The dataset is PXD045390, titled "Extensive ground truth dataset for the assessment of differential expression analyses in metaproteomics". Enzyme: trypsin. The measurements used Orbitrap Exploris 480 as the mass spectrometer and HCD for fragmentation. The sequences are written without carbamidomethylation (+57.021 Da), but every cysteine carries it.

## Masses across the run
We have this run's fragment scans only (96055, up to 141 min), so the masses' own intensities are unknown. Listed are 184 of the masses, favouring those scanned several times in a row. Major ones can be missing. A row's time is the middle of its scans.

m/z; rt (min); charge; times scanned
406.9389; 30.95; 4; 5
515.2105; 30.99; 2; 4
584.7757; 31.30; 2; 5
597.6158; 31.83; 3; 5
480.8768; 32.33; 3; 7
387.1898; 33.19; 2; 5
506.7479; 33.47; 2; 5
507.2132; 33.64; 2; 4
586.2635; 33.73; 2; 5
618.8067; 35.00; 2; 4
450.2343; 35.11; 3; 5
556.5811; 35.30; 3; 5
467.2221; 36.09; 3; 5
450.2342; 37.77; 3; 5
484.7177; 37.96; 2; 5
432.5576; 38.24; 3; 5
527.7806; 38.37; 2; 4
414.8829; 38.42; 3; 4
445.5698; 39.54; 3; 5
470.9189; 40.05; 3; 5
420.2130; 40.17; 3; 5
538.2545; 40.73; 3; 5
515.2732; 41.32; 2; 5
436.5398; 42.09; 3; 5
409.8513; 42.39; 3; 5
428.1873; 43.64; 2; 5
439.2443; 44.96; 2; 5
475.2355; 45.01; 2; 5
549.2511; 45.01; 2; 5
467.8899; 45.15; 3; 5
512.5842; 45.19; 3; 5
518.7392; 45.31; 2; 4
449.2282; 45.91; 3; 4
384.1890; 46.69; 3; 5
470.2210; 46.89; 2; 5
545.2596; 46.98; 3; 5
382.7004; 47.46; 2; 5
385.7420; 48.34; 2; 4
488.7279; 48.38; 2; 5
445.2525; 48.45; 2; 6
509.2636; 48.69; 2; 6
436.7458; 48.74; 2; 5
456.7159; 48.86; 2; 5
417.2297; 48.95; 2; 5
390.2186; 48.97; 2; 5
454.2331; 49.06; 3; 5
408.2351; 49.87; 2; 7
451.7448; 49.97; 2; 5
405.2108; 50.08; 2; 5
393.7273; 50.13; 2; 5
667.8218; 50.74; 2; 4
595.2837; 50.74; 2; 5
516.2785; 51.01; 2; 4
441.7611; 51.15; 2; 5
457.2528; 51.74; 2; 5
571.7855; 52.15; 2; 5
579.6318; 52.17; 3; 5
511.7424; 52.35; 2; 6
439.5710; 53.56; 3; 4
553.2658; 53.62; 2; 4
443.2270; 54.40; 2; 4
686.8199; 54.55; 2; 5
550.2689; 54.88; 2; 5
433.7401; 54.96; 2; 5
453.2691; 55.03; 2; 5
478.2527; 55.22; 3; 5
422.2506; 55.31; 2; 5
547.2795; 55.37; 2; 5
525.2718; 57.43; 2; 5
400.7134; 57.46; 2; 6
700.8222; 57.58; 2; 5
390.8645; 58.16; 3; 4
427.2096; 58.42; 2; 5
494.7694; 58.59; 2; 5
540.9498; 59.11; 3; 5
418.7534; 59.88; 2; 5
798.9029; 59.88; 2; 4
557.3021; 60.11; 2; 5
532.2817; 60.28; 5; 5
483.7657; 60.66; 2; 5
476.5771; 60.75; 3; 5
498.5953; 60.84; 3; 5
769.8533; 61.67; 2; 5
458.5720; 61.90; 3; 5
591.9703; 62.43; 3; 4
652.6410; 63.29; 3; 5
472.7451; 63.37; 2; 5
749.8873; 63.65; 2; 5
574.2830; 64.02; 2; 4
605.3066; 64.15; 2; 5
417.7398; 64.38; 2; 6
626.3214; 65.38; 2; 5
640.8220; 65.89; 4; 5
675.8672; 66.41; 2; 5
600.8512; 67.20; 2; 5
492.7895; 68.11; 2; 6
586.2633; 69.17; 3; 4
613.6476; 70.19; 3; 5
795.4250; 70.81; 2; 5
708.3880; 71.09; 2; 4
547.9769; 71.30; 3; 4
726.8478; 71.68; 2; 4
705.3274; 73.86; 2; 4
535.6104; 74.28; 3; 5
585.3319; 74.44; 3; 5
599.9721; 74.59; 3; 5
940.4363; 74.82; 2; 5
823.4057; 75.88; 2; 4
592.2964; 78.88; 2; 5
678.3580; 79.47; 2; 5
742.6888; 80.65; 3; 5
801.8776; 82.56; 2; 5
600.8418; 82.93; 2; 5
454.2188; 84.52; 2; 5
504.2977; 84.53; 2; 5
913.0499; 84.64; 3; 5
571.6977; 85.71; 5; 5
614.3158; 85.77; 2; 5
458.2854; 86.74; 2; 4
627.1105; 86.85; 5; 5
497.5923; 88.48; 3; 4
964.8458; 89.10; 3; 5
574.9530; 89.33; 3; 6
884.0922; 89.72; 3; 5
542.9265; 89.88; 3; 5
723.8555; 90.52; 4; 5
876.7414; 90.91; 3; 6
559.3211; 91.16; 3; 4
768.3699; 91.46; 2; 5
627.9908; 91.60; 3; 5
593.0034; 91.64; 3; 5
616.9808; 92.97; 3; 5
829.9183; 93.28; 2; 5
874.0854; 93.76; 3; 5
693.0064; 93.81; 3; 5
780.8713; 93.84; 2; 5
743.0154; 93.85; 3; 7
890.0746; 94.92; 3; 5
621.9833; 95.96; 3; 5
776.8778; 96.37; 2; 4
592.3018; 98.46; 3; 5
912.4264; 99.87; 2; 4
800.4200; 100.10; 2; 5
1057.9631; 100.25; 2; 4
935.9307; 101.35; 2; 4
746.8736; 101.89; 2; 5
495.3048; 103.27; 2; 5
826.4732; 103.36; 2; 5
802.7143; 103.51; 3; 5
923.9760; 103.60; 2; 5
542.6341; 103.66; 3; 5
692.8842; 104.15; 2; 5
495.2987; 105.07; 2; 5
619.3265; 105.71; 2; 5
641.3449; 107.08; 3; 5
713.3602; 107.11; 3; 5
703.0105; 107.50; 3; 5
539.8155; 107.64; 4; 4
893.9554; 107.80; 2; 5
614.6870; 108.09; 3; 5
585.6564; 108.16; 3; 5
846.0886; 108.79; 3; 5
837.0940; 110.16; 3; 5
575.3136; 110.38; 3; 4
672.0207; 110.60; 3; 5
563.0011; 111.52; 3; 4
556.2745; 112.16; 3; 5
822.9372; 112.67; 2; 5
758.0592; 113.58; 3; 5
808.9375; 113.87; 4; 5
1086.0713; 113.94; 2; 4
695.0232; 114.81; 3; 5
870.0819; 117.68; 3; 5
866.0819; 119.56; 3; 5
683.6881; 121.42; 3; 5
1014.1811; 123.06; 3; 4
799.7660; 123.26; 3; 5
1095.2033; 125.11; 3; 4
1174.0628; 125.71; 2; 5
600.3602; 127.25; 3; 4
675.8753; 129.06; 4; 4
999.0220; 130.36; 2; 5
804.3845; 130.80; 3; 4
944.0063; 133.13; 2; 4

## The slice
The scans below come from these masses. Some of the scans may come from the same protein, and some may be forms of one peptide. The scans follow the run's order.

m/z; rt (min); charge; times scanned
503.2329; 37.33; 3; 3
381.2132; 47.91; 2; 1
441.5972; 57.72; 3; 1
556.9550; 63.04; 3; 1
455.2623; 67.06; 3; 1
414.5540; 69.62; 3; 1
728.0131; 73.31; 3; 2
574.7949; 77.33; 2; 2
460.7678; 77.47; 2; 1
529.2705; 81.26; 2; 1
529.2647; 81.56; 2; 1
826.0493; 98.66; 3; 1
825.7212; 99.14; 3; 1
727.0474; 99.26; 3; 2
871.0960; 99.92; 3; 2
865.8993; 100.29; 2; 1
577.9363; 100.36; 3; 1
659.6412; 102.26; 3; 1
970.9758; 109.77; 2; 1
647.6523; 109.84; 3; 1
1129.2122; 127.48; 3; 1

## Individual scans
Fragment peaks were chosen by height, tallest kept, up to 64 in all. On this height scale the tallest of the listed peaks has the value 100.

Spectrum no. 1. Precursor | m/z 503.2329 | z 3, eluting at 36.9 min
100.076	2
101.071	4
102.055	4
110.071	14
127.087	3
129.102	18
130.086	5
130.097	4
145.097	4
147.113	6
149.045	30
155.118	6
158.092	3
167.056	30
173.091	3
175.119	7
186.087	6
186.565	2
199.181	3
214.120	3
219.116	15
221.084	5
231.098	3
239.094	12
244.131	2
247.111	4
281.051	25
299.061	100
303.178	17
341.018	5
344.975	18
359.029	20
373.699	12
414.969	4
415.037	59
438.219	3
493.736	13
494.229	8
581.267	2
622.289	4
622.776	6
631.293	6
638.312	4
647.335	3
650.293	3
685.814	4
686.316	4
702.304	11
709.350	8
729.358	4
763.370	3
Leading candidate: unknown

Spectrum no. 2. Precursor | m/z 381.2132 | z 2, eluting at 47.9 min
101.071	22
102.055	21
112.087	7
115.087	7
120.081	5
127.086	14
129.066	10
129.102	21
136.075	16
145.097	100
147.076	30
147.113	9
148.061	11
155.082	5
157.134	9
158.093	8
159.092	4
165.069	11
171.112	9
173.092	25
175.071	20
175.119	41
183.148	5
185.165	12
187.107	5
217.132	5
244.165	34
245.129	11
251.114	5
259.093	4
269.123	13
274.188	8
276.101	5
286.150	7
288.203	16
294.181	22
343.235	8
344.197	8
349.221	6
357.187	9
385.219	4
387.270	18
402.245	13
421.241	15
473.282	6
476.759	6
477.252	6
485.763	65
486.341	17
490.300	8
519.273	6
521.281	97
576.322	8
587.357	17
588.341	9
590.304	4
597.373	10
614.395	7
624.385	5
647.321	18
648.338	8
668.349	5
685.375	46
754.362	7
Leading candidate: SSPFVPK, probability 75%
Protein: Beta-glycosyltransferase (RL0811, Q7WYS0, Rhizobium johnstonii), if the peptide is right
Identified fragments:
immonium F: 120.081
y(1)-H2O: 129.102
a(2): 147.076
y(1): 147.113
b(2): 175.071
y(2): 244.165
y(5)++: 294.181
y(3): 343.235
y(4)-NH3: 473.282
y(4): 490.300
y(5): 587.357

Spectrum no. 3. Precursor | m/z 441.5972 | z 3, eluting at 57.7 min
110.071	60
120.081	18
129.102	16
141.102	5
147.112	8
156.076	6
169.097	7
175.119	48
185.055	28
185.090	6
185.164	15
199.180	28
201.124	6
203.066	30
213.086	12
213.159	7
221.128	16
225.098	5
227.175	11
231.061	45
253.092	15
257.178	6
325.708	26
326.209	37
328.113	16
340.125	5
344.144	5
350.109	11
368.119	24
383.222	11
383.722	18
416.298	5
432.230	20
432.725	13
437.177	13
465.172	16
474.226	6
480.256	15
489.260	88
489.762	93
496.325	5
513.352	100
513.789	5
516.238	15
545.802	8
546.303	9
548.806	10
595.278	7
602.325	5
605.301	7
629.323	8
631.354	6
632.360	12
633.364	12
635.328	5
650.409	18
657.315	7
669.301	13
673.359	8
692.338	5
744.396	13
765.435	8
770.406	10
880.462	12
Leading candidate: LIAPAIAAKPSDR, probability 90%
Protein: Transmembrane peptidase family protein (RL4278, Q1MBB6, Rhizobium johnstonii)
Identified fragments:
y(1): 175.119
a(2): 199.180
b(2): 227.175
y(4): 474.226
y(11)++: 548.806
y(5): 602.325
b(7): 650.409
y(6): 673.359
y(7): 744.396

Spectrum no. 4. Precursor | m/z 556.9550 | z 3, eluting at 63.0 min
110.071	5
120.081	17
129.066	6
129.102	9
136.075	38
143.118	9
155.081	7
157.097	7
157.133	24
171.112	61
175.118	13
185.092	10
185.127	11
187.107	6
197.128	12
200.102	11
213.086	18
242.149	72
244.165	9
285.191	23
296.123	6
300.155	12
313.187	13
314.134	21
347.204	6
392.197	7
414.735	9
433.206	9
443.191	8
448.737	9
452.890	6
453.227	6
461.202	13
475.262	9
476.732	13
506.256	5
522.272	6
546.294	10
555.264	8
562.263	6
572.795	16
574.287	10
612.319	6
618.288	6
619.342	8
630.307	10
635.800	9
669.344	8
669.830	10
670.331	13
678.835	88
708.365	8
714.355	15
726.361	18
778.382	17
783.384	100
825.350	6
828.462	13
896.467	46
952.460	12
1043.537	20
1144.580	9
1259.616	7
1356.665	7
Leading candidate: IGAAPDTFLGGGHQTAR, probability 99%
Protein: GFO/IDH/MocA dehydrogenase (RL2323, Q1MGV5, Rhizobium johnstonii)
Identified fragments:
immonium H: 110.071
immonium F: 120.081
internal GA: 129.066
a(2): 143.118
b(2): 171.112
y(1): 175.118
internal PD-CO: 185.092
internal GAA: 200.102
internal PD: 213.086
b(3): 242.149
a(4): 285.191
internal PDT-H2O: 296.123
b(4): 313.187
internal PDT: 314.134
y(3): 347.204
y(8)++: 392.197
y(9)++: 448.737
internal PDTF: 461.202
y(4): 475.262
y(10)++: 522.272
y(11)++: 572.795
internal PDTFL: 574.287
y(5): 612.319
y(12)++: 630.307
y(6): 669.344
y(13)-H2O++: 669.830
y(13)-H2O++ 13C: 670.331
y(13)++: 678.835
y(14)++: 714.355
y(7): 726.361
y(16)++: 778.382
y(8): 783.384
y(9): 896.467
y(10): 1043.537
y(11): 1144.580
y(12): 1259.616
y(13): 1356.665
Apparently also in the isolation window: AIDVFGNPNSVHGEGR (3+), giving b(2) 185.127, b(3) 300.155, b(5) 546.294, y(5) 555.264, y(9) 952.460

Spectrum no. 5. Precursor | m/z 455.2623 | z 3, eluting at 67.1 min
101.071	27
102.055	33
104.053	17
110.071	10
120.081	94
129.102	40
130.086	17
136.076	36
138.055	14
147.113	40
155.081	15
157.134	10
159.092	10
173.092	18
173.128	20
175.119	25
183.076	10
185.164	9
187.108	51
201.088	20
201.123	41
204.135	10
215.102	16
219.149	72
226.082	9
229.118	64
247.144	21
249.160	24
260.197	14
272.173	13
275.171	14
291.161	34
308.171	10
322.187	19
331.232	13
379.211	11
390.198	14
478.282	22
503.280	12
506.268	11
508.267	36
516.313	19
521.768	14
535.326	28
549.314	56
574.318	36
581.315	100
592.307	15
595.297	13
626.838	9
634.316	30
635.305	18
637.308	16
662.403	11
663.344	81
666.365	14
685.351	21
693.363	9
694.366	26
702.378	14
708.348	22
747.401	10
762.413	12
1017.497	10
Leading candidate: AHVAVALQALDAGK, probability 99%
Protein: GFO/IDH/MocA dehydrogenase (RL2323, Q1MGV5, Rhizobium johnstonii)
Identified fragments:
immonium Q: 101.071
immonium H: 110.071
y(1)-H2O: 129.102
y(1)-NH3: 130.086
y(1): 147.113
y(2)-NH3: 187.108
y(2): 204.135
y(3): 275.171
b(3): 308.171
b(4): 379.211
y(4): 390.198
b(5): 478.282
y(5): 503.280
b(6): 549.314
y(6): 574.318
b(7): 662.403
y(7)-NH3: 685.351
y(7): 702.378

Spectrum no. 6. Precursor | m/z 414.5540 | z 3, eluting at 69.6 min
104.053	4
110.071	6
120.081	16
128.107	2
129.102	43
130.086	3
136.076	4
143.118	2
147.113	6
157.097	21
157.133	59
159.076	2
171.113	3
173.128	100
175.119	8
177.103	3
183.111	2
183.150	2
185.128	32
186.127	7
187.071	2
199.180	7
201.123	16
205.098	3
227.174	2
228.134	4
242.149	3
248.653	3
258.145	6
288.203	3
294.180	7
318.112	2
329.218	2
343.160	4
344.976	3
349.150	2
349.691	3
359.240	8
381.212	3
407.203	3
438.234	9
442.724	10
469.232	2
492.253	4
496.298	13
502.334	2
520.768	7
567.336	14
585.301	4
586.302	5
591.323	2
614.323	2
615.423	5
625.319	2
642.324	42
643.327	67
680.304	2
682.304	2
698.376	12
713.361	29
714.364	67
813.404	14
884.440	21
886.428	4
Leading candidate: SLGVADMAHAIR isolated at M+1, probability 99%
Protein: GFO/IDH/MocA dehydrogenase (RL2323, Q1MGV5, Rhizobium johnstonii)
Identified fragments:
immonium M: 104.053
immonium H: 110.071
a(2): 173.128
y(1): 175.119
b(2)-H2O: 183.111
b(2): 201.123
internal GVA: 228.134
y(4)++: 248.653
b(3): 258.145
y(2): 288.203
internal ADM: 318.112
internal GVAD: 343.160
y(6)++: 349.691
y(3): 359.240
y(7)++: 407.203
y(8)++: 442.724
y(9)++: 492.253
y(4): 496.298
y(10)++: 520.768
y(5): 567.336
y(6): 698.376
y(7): 813.404
y(8): 884.440

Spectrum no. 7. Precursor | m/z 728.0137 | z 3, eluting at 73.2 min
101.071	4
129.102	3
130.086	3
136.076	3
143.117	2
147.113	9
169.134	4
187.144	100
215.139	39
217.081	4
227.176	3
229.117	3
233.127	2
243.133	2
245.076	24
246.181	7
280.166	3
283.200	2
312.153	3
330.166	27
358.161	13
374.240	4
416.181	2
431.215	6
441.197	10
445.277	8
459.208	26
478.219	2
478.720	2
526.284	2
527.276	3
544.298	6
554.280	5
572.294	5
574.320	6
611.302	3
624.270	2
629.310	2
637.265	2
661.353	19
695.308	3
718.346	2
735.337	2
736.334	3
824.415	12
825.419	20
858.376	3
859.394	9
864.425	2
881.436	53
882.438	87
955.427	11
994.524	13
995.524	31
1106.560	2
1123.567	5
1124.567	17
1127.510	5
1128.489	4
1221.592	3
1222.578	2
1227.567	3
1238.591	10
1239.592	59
Leading candidate: KGGPFEDQPVTAPYADGNYR, probability 90%
Protein: GFO/IDH/MocA dehydrogenase (RL2323, Q1MGV5, Rhizobium johnstonii)
Identified fragments:
immonium Q: 101.071
immonium Y: 136.076
y(8)++: 478.219
b(9)++: 478.720
y(5): 624.270
y(6): 695.308
y(7): 858.376
b(8): 859.394
y(8): 955.427
y(10): 1127.510
Apparently also in the isolation window: TLDELGYSEAQVK (2+), giving y(1) 147.113, b(2) 215.139, y(2) 246.181, b(3) 330.166, y(3) 374.240, y(4) 445.277, b(4) 459.208, b(5) 572.294, y(5) 574.320, b(6) 629.310, y(6) 661.353, y(7) 824.415, y(8) 881.436, y(9) 994.524, y(10) 1123.567, y(11) 1238.591

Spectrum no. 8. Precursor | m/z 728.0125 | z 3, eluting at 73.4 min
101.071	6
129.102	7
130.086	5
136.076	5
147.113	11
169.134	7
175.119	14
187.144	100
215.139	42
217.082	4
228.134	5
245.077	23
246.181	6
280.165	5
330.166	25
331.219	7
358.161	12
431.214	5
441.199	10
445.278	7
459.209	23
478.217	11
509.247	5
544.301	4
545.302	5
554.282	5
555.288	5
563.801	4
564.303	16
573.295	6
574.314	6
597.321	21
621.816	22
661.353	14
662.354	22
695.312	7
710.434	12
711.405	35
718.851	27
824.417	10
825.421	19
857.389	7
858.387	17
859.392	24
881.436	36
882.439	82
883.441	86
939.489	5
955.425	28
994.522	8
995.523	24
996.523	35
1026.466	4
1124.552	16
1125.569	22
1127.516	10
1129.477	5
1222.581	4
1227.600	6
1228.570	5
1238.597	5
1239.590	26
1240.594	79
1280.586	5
Same precursor as scan 7 and at about the same time. Shared peaks include scan 7's b(8), y(6), y(8), y(8)++ and y(10).
Leading candidate: KGGPFEDQPVTAPYADGNYR, probability 90%
Protein: GFO/IDH/MocA dehydrogenase (RL2323, Q1MGV5, Rhizobium johnstonii)
Identified fragments:
immonium Q: 101.071
immonium Y: 136.076
y(1): 175.119
y(8)++: 478.217
y(4): 509.247
y(6): 695.312
b(17)-NH3++: 857.389
b(8): 859.392
y(8): 955.425
y(9): 1026.466
y(10): 1127.516
b(12): 1227.600
Apparently also in the isolation window: TLDELGYSEAQVK (2+), giving y(1) 147.113, b(2) 215.139, y(2) 246.181, b(3) 330.166, y(4) 445.278, b(4) 459.209, y(6) 661.353, y(7) 824.417, y(8) 881.436, y(9) 994.522, y(11) 1238.597

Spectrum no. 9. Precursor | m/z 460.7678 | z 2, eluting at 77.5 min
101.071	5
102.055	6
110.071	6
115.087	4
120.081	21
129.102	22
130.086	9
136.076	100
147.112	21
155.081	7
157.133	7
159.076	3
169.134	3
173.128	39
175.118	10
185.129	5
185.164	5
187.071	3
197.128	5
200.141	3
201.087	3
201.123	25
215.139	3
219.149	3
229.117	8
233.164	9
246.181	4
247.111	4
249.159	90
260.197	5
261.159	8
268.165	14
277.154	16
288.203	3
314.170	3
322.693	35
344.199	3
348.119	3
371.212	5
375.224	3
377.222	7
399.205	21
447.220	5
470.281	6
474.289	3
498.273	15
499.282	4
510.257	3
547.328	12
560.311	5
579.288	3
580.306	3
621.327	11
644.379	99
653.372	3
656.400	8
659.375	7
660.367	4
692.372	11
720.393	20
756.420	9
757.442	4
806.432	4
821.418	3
Leading candidate: YLPGIMVK, probability 70%
Protein: Beta-glycosyltransferase (RL0811, Q7WYS0, Rhizobium johnstonii), if the peptide is right
Identified fragments:
y(1)-H2O: 129.102
y(1)-NH3: 130.086
immonium Y: 136.076
y(1): 147.112
internal PG: 155.081
y(2): 246.181
a(2): 249.159
internal LPG: 268.165
b(2): 277.154
y(6)++: 322.693
internal IMV: 344.199
y(3): 377.222
internal PGIM: 399.205
internal PGIMV: 498.273
y(5): 547.328
y(6): 644.379

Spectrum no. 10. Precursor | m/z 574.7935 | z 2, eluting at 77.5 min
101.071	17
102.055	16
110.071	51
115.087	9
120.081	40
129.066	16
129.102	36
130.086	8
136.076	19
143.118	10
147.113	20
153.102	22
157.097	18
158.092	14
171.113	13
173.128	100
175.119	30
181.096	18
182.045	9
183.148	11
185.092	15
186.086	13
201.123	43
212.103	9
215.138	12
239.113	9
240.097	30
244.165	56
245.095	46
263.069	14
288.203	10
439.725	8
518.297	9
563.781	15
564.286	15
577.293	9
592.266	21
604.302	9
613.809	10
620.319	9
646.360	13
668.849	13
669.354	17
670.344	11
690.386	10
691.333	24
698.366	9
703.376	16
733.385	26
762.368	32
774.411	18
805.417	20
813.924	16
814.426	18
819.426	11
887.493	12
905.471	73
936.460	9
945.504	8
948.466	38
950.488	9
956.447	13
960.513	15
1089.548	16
Leading candidate: SIEELFADPK, probability 80% / TVEELFADPK, probability 10%
More than one sequence is compatible with the scan.
Identified fragments under the best match:
immonium E: 102.055
immonium F: 120.081
y(1)-H2O: 129.102
y(1)-NH3: 130.086
y(1): 147.113
a(2): 173.128
b(2): 201.123
y(2): 244.165
y(5): 577.293
y(6): 690.386
y(7): 819.426
y(8): 948.466

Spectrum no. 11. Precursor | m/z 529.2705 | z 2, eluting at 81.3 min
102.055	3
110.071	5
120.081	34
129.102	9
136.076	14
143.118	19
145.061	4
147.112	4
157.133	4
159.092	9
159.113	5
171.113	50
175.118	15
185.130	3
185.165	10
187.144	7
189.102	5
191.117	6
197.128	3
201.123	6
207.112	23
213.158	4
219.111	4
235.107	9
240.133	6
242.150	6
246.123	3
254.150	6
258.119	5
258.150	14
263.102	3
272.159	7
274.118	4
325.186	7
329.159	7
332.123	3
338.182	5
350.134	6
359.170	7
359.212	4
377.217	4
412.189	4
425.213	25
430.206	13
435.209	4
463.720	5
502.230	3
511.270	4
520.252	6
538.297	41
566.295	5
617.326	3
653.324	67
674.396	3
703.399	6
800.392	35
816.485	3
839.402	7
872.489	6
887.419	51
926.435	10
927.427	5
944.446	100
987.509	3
Leading candidate: LGSFDLSYR, probability 99%
Protein: Beta-glycosyltransferase (RL0811, Q7WYS0, Rhizobium johnstonii)
Identified fragments:
immonium F: 120.081
immonium Y: 136.076
a(2): 143.118
internal GS: 145.061
b(2): 171.113
y(1): 175.118
internal LS: 201.123
internal SF-CO: 207.112
internal SF: 235.107
b(3)-H2O: 240.133
internal FD: 263.102
internal SFD-H2O: 332.123
y(2): 338.182
internal SFD: 350.134
y(3): 425.213
y(7)-H2O++: 435.209
y(8)-H2O++: 463.720
b(5)-H2O: 502.230
y(4): 538.297
y(5): 653.324
y(6): 800.392
y(7): 887.419
y(8)-H2O: 926.435
y(8)-NH3: 927.427
y(8): 944.446

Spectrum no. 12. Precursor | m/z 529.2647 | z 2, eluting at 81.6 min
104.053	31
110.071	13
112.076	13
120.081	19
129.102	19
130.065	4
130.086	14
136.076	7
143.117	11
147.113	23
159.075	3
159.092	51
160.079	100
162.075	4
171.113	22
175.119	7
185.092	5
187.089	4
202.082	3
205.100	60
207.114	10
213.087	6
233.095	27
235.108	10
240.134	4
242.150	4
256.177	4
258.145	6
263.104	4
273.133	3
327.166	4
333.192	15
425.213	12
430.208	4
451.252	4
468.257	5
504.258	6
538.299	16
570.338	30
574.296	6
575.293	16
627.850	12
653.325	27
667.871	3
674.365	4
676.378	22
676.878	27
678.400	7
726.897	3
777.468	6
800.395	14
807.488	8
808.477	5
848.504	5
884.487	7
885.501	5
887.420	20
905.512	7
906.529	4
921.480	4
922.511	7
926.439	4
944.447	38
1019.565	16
The same precursor as scan 11 and at about the same time. Shared peaks include scan 11's b(2), y(1), y(3), y(4), y(5), y(6), y(7) and y(8).
Leading candidate: LGSFDLSYR, probability 90%
Protein: Beta-glycosyltransferase (RL0811, Q7WYS0, Rhizobium johnstonii)
Identified fragments:
immonium F: 120.081
immonium Y: 136.076
a(2): 143.117
b(2): 171.113
y(1): 175.119
b(3)-H2O: 240.134
b(3): 258.145
y(5)++: 327.166
y(3): 425.213
y(4): 538.299
y(5): 653.325
y(6): 800.395
y(7): 887.420
y(8)-H2O: 926.439
y(8): 944.447

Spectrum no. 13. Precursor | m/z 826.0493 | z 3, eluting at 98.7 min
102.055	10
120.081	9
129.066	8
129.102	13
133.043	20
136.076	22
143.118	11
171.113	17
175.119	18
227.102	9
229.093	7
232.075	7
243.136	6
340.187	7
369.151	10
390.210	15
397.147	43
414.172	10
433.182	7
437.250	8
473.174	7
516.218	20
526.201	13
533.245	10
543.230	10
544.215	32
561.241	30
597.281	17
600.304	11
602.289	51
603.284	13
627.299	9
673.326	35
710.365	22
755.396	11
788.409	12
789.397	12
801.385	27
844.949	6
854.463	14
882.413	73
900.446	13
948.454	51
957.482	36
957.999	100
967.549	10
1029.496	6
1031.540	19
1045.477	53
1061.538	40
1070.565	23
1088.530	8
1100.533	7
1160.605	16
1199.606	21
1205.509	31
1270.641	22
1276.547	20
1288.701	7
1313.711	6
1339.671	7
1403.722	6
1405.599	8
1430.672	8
Leading candidate: VAEAFRDPALEACYGDLCYVR isolated at M+1, probability 99%
Protein: Beta-glycosyltransferase (RL0811, Q7WYS0, Rhizobium johnstonii)
Identified fragments:
immonium E: 102.055
immonium F: 120.081
immonium C(cam): 133.043
immonium Y: 136.076
a(2): 143.118
b(2): 171.113
y(1): 175.119
y(3): 437.250
y(4): 597.281
b(11)++: 600.304
y(5): 710.365
y(7): 882.413
b(9): 957.482
y(8): 1045.477
b(10): 1070.565
b(11): 1199.606
y(9): 1205.509
b(12): 1270.641
y(10): 1276.547
y(11): 1405.599
b(13): 1430.672

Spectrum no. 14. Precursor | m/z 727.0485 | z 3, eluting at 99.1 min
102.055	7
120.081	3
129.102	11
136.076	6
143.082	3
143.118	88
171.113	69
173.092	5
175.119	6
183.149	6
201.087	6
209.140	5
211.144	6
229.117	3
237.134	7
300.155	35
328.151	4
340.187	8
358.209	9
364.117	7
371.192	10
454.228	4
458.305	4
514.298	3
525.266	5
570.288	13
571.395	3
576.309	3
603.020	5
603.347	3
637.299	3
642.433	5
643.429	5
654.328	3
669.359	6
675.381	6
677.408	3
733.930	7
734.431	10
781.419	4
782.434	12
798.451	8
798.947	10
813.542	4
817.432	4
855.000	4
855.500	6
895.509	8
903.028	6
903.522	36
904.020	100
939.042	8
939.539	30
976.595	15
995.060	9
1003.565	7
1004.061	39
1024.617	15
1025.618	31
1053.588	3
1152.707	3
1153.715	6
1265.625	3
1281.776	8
Leading candidate: HVPLEVYGTEGTLIVPDPNK isolated at M+1, probability 85%
Protein: GFO/IDH/MocA dehydrogenase (RL2323, Q1MGV5, Rhizobium johnstonii)
Identified fragments:
immonium E: 102.055
y(1)-H2O: 129.102
immonium Y: 136.076
a(2): 209.140
b(2): 237.134
y(3): 358.209
y(5): 570.288
b(5): 576.309
y(6): 669.359
b(6): 675.381
y(7): 782.434
y(8): 895.509
y(10): 1053.588
b(12)-H2O: 1265.625

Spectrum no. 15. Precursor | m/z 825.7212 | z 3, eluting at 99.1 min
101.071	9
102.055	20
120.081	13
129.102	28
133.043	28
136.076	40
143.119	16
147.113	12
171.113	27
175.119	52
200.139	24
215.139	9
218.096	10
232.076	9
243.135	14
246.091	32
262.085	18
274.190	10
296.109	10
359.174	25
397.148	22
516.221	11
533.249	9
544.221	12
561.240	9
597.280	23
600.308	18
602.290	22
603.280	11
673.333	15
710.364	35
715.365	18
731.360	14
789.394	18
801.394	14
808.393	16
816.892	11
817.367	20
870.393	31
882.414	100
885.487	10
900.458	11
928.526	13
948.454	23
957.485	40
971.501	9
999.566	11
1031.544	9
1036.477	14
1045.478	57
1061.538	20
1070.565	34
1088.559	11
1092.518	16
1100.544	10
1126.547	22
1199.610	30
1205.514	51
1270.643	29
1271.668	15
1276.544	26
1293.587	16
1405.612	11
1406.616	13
Leading candidate: VAEAFRDPALEACYGDLCYVR, probability 99%
Protein: Beta-glycosyltransferase (RL0811, Q7WYS0, Rhizobium johnstonii)
Identified fragments:
immonium E: 102.055
immonium F: 120.081
immonium C(cam): 133.043
immonium Y: 136.076
a(2): 143.119
b(2): 171.113
y(1): 175.119
internal LE-CO: 215.139
internal AC: 232.076
internal LE: 243.135
y(2): 274.190
y(4): 597.280
b(11)++: 600.308
y(5): 710.364
b(7): 789.394
b(15)-NH3++: 817.367
y(7): 882.414
b(9): 957.485
y(8): 1045.478
b(10): 1070.565
b(11): 1199.610
y(9): 1205.514
b(12): 1270.643
y(10): 1276.544

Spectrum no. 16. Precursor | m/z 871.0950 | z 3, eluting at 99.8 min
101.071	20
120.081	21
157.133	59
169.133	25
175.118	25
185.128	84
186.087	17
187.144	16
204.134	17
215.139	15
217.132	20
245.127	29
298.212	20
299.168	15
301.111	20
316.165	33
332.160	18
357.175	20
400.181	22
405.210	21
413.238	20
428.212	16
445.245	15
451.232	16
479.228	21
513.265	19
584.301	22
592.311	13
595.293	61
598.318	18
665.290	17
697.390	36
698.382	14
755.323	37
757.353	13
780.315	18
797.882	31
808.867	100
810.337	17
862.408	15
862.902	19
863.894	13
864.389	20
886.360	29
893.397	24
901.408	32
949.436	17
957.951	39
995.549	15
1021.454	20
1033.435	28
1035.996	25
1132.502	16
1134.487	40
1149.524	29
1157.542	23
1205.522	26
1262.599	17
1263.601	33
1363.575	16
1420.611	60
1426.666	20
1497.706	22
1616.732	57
Leading candidate: ALIDQGVIGQPVGGTATFMCPGHER, probability 99%
Protein: GFO/IDH/MocA dehydrogenase (RL2323, Q1MGV5, Rhizobium johnstonii)
Identified fragments:
immonium Q: 101.071
immonium F: 120.081
a(2): 157.133
y(1): 175.118
b(2): 185.128
internal QG: 186.087
b(3): 298.212
internal IDQ: 357.175
internal DQGV: 400.181
b(4): 413.238
y(5): 595.293
b(6): 598.318
b(7): 697.390
y(6): 755.323
y(15)++: 808.867
y(16)-H2O++: 863.894
y(16)-NH3++: 864.389
y(7): 886.360
y(17)++: 901.408
y(18)-NH3++: 949.436
y(18)++: 957.951
b(10): 995.549
y(8): 1033.435
y(20)++: 1035.996
y(9): 1134.487
y(22)++: 1157.542
y(10): 1205.522
y(12): 1363.575
y(13): 1420.611
y(15): 1616.732

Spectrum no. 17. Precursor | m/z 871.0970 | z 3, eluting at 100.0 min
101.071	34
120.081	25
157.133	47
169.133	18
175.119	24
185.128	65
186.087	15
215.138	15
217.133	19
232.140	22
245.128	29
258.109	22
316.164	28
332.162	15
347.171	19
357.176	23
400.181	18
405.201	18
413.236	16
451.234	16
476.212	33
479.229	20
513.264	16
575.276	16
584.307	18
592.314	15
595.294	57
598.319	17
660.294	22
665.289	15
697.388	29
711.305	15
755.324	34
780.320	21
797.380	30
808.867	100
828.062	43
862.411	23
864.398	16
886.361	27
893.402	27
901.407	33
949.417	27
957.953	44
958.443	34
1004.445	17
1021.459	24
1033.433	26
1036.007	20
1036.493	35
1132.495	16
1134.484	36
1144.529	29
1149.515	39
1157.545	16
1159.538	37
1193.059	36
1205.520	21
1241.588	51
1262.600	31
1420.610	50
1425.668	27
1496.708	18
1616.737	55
The same precursor as scan 16 and at about the same time. Shared peaks include scan 16's y(9), y(10), y(13), y(15), y(15)++, y(17)++, y(18)++ and y(22)++.
Leading candidate: ALIDQGVIGQPVGGTATFMCPGHER, probability 99%
Protein: GFO/IDH/MocA dehydrogenase (RL2323, Q1MGV5, Rhizobium johnstonii)
Identified fragments:
immonium Q: 101.071
immonium F: 120.081
a(2): 157.133
y(1): 175.119
b(2): 185.128
internal QG: 186.087
internal IDQ: 357.176
internal DQGV: 400.181
b(4): 413.236
y(5): 595.294
b(6): 598.319
b(7): 697.388
y(6): 755.324
y(15)++: 808.867
y(7): 886.361
y(17)++: 901.407
y(18)++: 957.953
y(8): 1033.433
y(9): 1134.484
y(22)++: 1157.545
y(10): 1205.520
y(13): 1420.610
y(15): 1616.737

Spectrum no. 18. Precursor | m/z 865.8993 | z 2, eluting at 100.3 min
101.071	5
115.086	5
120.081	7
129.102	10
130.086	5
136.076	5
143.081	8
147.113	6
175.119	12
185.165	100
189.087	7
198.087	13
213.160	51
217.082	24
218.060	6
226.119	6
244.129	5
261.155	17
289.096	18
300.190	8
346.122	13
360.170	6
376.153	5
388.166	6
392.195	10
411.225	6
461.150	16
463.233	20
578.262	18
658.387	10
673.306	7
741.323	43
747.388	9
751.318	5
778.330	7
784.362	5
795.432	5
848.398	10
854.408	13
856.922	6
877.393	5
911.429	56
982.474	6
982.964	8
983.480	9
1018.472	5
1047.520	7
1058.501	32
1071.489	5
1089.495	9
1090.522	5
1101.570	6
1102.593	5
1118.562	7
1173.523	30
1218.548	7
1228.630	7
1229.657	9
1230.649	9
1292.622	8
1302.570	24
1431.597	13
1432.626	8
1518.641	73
Leading candidate: LVSEEDFGIYDAMNK, probability 99%
Protein: Beta-glycosyltransferase (RL0811, Q7WYS0, Rhizobium johnstonii)
Identified fragments:
immonium F: 120.081
y(1)-H2O: 129.102
y(1)-NH3: 130.086
immonium Y: 136.076
y(1): 147.113
a(2): 185.165
internal SE-CO: 189.087
b(2): 213.160
internal SE: 217.082
y(2)-NH3: 244.129
y(2): 261.155
b(3): 300.190
internal SEE: 346.122
y(3): 392.195
b(4)-H2O: 411.225
internal SEED: 461.150
y(4): 463.233
y(5): 578.262
b(6): 673.306
y(6): 741.323
y(7): 854.408
b(8): 877.393
y(8): 911.429
y(9): 1058.501
y(10): 1173.523
y(11): 1302.570
y(12): 1431.597
y(13): 1518.641

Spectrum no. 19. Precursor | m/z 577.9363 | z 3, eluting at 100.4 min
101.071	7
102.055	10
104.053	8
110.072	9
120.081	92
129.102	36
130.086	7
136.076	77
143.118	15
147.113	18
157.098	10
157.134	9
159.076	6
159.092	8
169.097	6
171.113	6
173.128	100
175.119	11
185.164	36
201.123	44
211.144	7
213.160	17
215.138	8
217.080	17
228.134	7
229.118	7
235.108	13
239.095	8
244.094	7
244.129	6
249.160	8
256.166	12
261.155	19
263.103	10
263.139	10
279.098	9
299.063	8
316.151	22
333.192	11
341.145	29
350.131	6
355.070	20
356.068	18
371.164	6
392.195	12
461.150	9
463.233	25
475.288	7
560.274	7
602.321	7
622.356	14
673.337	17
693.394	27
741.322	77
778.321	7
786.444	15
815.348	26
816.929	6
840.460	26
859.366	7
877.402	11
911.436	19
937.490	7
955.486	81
Leading candidate: LVSEEDFGIYDAMNK isolated at M+1, probability 99%
Protein: Beta-glycosyltransferase (RL0811, Q7WYS0, Rhizobium johnstonii)
Identified fragments:
immonium E: 102.055
immonium M: 104.053
immonium F: 120.081
y(1)-H2O: 129.102
y(1)-NH3: 130.086
immonium Y: 136.076
y(1): 147.113
a(2): 185.164
b(2): 213.160
y(2)-NH3: 244.129
y(2): 261.155
internal VSE: 316.151
y(6)++: 371.164
y(3): 392.195
internal SEED: 461.150
y(4): 463.233
y(6): 741.322
b(8): 877.402
y(8): 911.436

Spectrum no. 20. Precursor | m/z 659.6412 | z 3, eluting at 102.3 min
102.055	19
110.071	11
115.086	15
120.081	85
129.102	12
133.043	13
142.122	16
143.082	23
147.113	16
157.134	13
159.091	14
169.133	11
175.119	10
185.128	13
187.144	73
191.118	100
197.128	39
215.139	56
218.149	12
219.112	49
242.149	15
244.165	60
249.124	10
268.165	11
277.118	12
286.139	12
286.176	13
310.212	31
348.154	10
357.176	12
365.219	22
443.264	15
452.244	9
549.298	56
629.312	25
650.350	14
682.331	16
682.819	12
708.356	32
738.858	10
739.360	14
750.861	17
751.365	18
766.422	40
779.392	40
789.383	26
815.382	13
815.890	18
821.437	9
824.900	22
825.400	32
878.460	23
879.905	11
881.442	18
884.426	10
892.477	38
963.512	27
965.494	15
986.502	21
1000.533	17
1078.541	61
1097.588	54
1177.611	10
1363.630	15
Leading candidate: AFEEGWCPPHPTFFVR, probability 99%
Protein: Beta-glycosyltransferase (RL0811, Q7WYS0, Rhizobium johnstonii)
Identified fragments:
immonium E: 102.055
immonium H: 110.071
immonium F: 120.081
immonium C(cam): 133.043
immonium W: 159.091
y(1): 175.119
a(2): 191.118
b(2): 219.112
b(3): 348.154
y(7)++: 452.244
y(9)++: 549.298
y(10)++: 629.312
y(12)++: 750.861
y(12)++ 13C: 751.365
y(6): 766.422
y(13)++: 815.382
y(13)++ 13C: 815.890
y(14)++: 879.905
y(8): 1000.533
y(9): 1097.588
Apparently also in the isolation window: AAVDALEDAVFAK (2+), giving b(2) 143.082, y(1) 147.113, y(2) 218.149, b(3) 242.149, b(4) 357.176, y(3) 365.219, y(6) 650.350, y(7) 779.392, y(8) 892.477, y(9) 963.512, y(10) 1078.541, y(11) 1177.611

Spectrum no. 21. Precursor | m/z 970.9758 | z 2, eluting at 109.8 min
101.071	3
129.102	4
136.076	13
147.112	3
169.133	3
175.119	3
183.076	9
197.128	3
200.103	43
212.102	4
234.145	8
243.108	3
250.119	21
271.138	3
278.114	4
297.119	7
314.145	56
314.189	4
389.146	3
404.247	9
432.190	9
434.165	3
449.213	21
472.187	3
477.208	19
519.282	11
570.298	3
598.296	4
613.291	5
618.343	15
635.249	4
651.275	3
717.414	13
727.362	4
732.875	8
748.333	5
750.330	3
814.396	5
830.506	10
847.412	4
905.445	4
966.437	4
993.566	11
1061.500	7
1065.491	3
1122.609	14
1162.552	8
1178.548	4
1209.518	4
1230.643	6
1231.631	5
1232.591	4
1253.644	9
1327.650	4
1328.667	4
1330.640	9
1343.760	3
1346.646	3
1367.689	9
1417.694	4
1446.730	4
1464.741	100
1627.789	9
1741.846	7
Leading candidate: AQNYPNMEYIVVDGLSK, probability 99%
Protein: Beta-glycosyltransferase (RL0811, Q7WYS0, Rhizobium johnstonii)
Identified fragments:
immonium Q: 101.071
y(1)-H2O: 129.102
immonium Y: 136.076
y(1): 147.112
b(2)-NH3: 183.076
b(2): 200.103
internal PN: 212.102
y(2): 234.145
internal QN: 243.108
internal NY-CO: 250.119
internal NY: 278.114
b(3)-NH3: 297.119
b(3): 314.145
y(4): 404.247
a(4): 449.213
internal PNME: 472.187
b(4): 477.208
y(5): 519.282
y(6): 618.343
internal PNMEY: 635.249
y(7): 717.414
y(13)++: 732.875
internal PNMEYI: 748.333
y(14)++: 814.396
y(8): 830.506
y(9): 993.566
y(10): 1122.609
y(11): 1253.644
y(12): 1367.689
y(13)-H2O: 1446.730
y(13): 1464.741
y(14): 1627.789
y(15): 1741.846

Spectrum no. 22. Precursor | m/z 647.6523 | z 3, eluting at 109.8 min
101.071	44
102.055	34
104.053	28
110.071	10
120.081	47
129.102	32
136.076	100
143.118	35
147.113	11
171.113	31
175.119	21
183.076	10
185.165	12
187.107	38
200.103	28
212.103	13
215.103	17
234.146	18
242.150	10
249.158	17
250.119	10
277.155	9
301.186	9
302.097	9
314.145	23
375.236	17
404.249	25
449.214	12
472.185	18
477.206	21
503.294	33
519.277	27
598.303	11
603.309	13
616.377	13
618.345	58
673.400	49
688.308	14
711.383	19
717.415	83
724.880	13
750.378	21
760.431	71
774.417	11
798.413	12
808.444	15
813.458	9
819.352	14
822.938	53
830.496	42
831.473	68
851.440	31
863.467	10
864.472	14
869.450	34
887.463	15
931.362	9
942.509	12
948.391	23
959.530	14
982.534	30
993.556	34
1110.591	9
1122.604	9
Same neutral mass as scan 21, in a different charge state and at about the same time. Recurring here: that scan's y(2), y(4), y(5), y(6), y(7), y(8), y(9) and y(10).
Leading candidate: AQNYPNMEYIVVDGLSK, probability 99%
Protein: Beta-glycosyltransferase (RL0811, Q7WYS0, Rhizobium johnstonii)
Identified fragments:
immonium Q: 101.071
immonium E: 102.055
immonium M: 104.053
y(1)-H2O: 129.102
immonium Y: 136.076
y(1): 147.113
b(2)-NH3: 183.076
b(2): 200.103
y(2): 234.146
b(3): 314.145
y(4): 404.249
a(4): 449.214
internal PNME: 472.185
b(4): 477.206
y(5): 519.277
y(6): 618.345
b(6): 688.308
y(7): 717.415
y(8)-NH3: 813.458
b(7): 819.352
y(8): 830.496
b(8)-NH3: 931.362
b(8): 948.391
y(9): 993.556
y(10): 1122.604
Apparently also in the isolation window: DVFVHISALQASGIQSLR (3+), giving y(1) 175.119, b(2) 215.103, y(3) 375.236, y(4) 503.294, b(5) 598.303, y(5) 616.377, y(6) 673.400, b(6) 711.383, y(7) 760.431, b(7) 798.413, y(8) 831.473, b(8) 869.450, y(9) 959.530, b(9) 982.534, b(10) 1110.591

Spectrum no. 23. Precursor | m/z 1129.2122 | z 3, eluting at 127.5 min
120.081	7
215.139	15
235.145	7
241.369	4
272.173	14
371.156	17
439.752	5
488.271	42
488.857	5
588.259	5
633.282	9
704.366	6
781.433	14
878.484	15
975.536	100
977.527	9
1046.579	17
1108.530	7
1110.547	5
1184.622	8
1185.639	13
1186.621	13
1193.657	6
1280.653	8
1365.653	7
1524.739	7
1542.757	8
Leading candidate: YVPGSEPPMLDAIATAFDDNSFAPPPGQNLPR isolated at M+1, probability 85% / YVPGSEPPMLDAIATAFDDN[+0.9840]SFAPPPGQNLPR, probability 5%
The 1 Da shift has two readings: isotope or deamidation.
Protein: Transmembrane peptidase family protein (RL4278, Q1MBB6, Rhizobium johnstonii)
Identified fragments under the best match:
immonium F: 120.081
a(2): 235.145
y(2): 272.173
internal PGSE: 371.156
y(8)++: 439.752
y(9)++: 488.271
b(6): 633.282
y(7): 781.433
y(8): 878.484
y(9): 975.536
y(10): 1046.579
y(11): 1193.657
b(15)-H2O: 1524.739
b(15): 1542.757

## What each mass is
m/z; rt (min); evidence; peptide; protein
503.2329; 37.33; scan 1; unlabelled; -
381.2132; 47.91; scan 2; SSPFVPK (uncertain); Beta-glycosyltransferase (Q7WYS0), if the peptide is right
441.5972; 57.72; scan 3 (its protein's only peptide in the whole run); LIAPAIAAKPSDR; Transmembrane peptidase family protein (Q1MBB6) (rests on one peptide)
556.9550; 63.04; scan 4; IGAAPDTFLGGGHQTAR; GFO/IDH/MocA dehydrogenase (Q1MGV5)
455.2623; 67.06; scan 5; AHVAVALQALDAGK; GFO/IDH/MocA dehydrogenase (Q1MGV5)
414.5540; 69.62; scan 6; SLGVADMAHAIR isolated at M+1; GFO/IDH/MocA dehydrogenase (Q1MGV5)
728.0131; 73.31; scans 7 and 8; KGGPFEDQPVTAPYADGNYR; GFO/IDH/MocA dehydrogenase (Q1MGV5)
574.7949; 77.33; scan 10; SIEELFADPK (uncertain); -
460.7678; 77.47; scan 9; YLPGIMVK (uncertain); Beta-glycosyltransferase (Q7WYS0), if the peptide is right
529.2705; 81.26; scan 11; LGSFDLSYR; Beta-glycosyltransferase (Q7WYS0)
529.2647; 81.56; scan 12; LGSFDLSYR; Beta-glycosyltransferase (Q7WYS0)
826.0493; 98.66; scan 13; VAEAFRDPALEACYGDLCYVR isolated at M+1; Beta-glycosyltransferase (Q7WYS0)
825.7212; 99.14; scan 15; VAEAFRDPALEACYGDLCYVR; Beta-glycosyltransferase (Q7WYS0)
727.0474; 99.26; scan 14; HVPLEVYGTEGTLIVPDPNK isolated at M+1; GFO/IDH/MocA dehydrogenase (Q1MGV5)
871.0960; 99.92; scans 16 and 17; ALIDQGVIGQPVGGTATFMCPGHER; GFO/IDH/MocA dehydrogenase (Q1MGV5)
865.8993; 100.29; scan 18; LVSEEDFGIYDAMNK; Beta-glycosyltransferase (Q7WYS0)
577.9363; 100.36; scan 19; LVSEEDFGIYDAMNK isolated at M+1; Beta-glycosyltransferase (Q7WYS0)
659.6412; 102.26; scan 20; AFEEGWCPPHPTFFVR; Beta-glycosyltransferase (Q7WYS0)
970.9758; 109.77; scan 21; AQNYPNMEYIVVDGLSK; Beta-glycosyltransferase (Q7WYS0)
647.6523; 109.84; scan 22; AQNYPNMEYIVVDGLSK; Beta-glycosyltransferase (Q7WYS0)
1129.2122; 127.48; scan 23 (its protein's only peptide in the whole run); YVPGSEPPMLDAIATAFDDNSFAPPPGQNLPR isolated at M+1; Transmembrane peptidase family protein (Q1MBB6) (rests on one peptide)

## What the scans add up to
- Scans 3 and 23: 2 peptides of Transmembrane peptidase family protein (RL4278, Q1MBB6, Rhizobium johnstonii). These scans cover residues 89-101 and 350-381 of its 646 residues.
- Scans 4, 5, 6, 7, 8, 14, 16 and 17: 6 peptides of GFO/IDH/MocA dehydrogenase (RL2323, Q1MGV5, Rhizobium johnstonii). These scans cover residues 75-88, 117-158, 251-270 and 280-311 of its 366 residues.
- Scans 11, 12, 13, 15, 18, 19, 20, 21 and 22: 5 peptides of Beta-glycosyltransferase (RL0811, Q7WYS0, Rhizobium johnstonii). These scans cover residues 28-44, 61-75, 102-122, 142-157 and 164-172 of its 258 residues. Scans 2 and 9 may belong here too.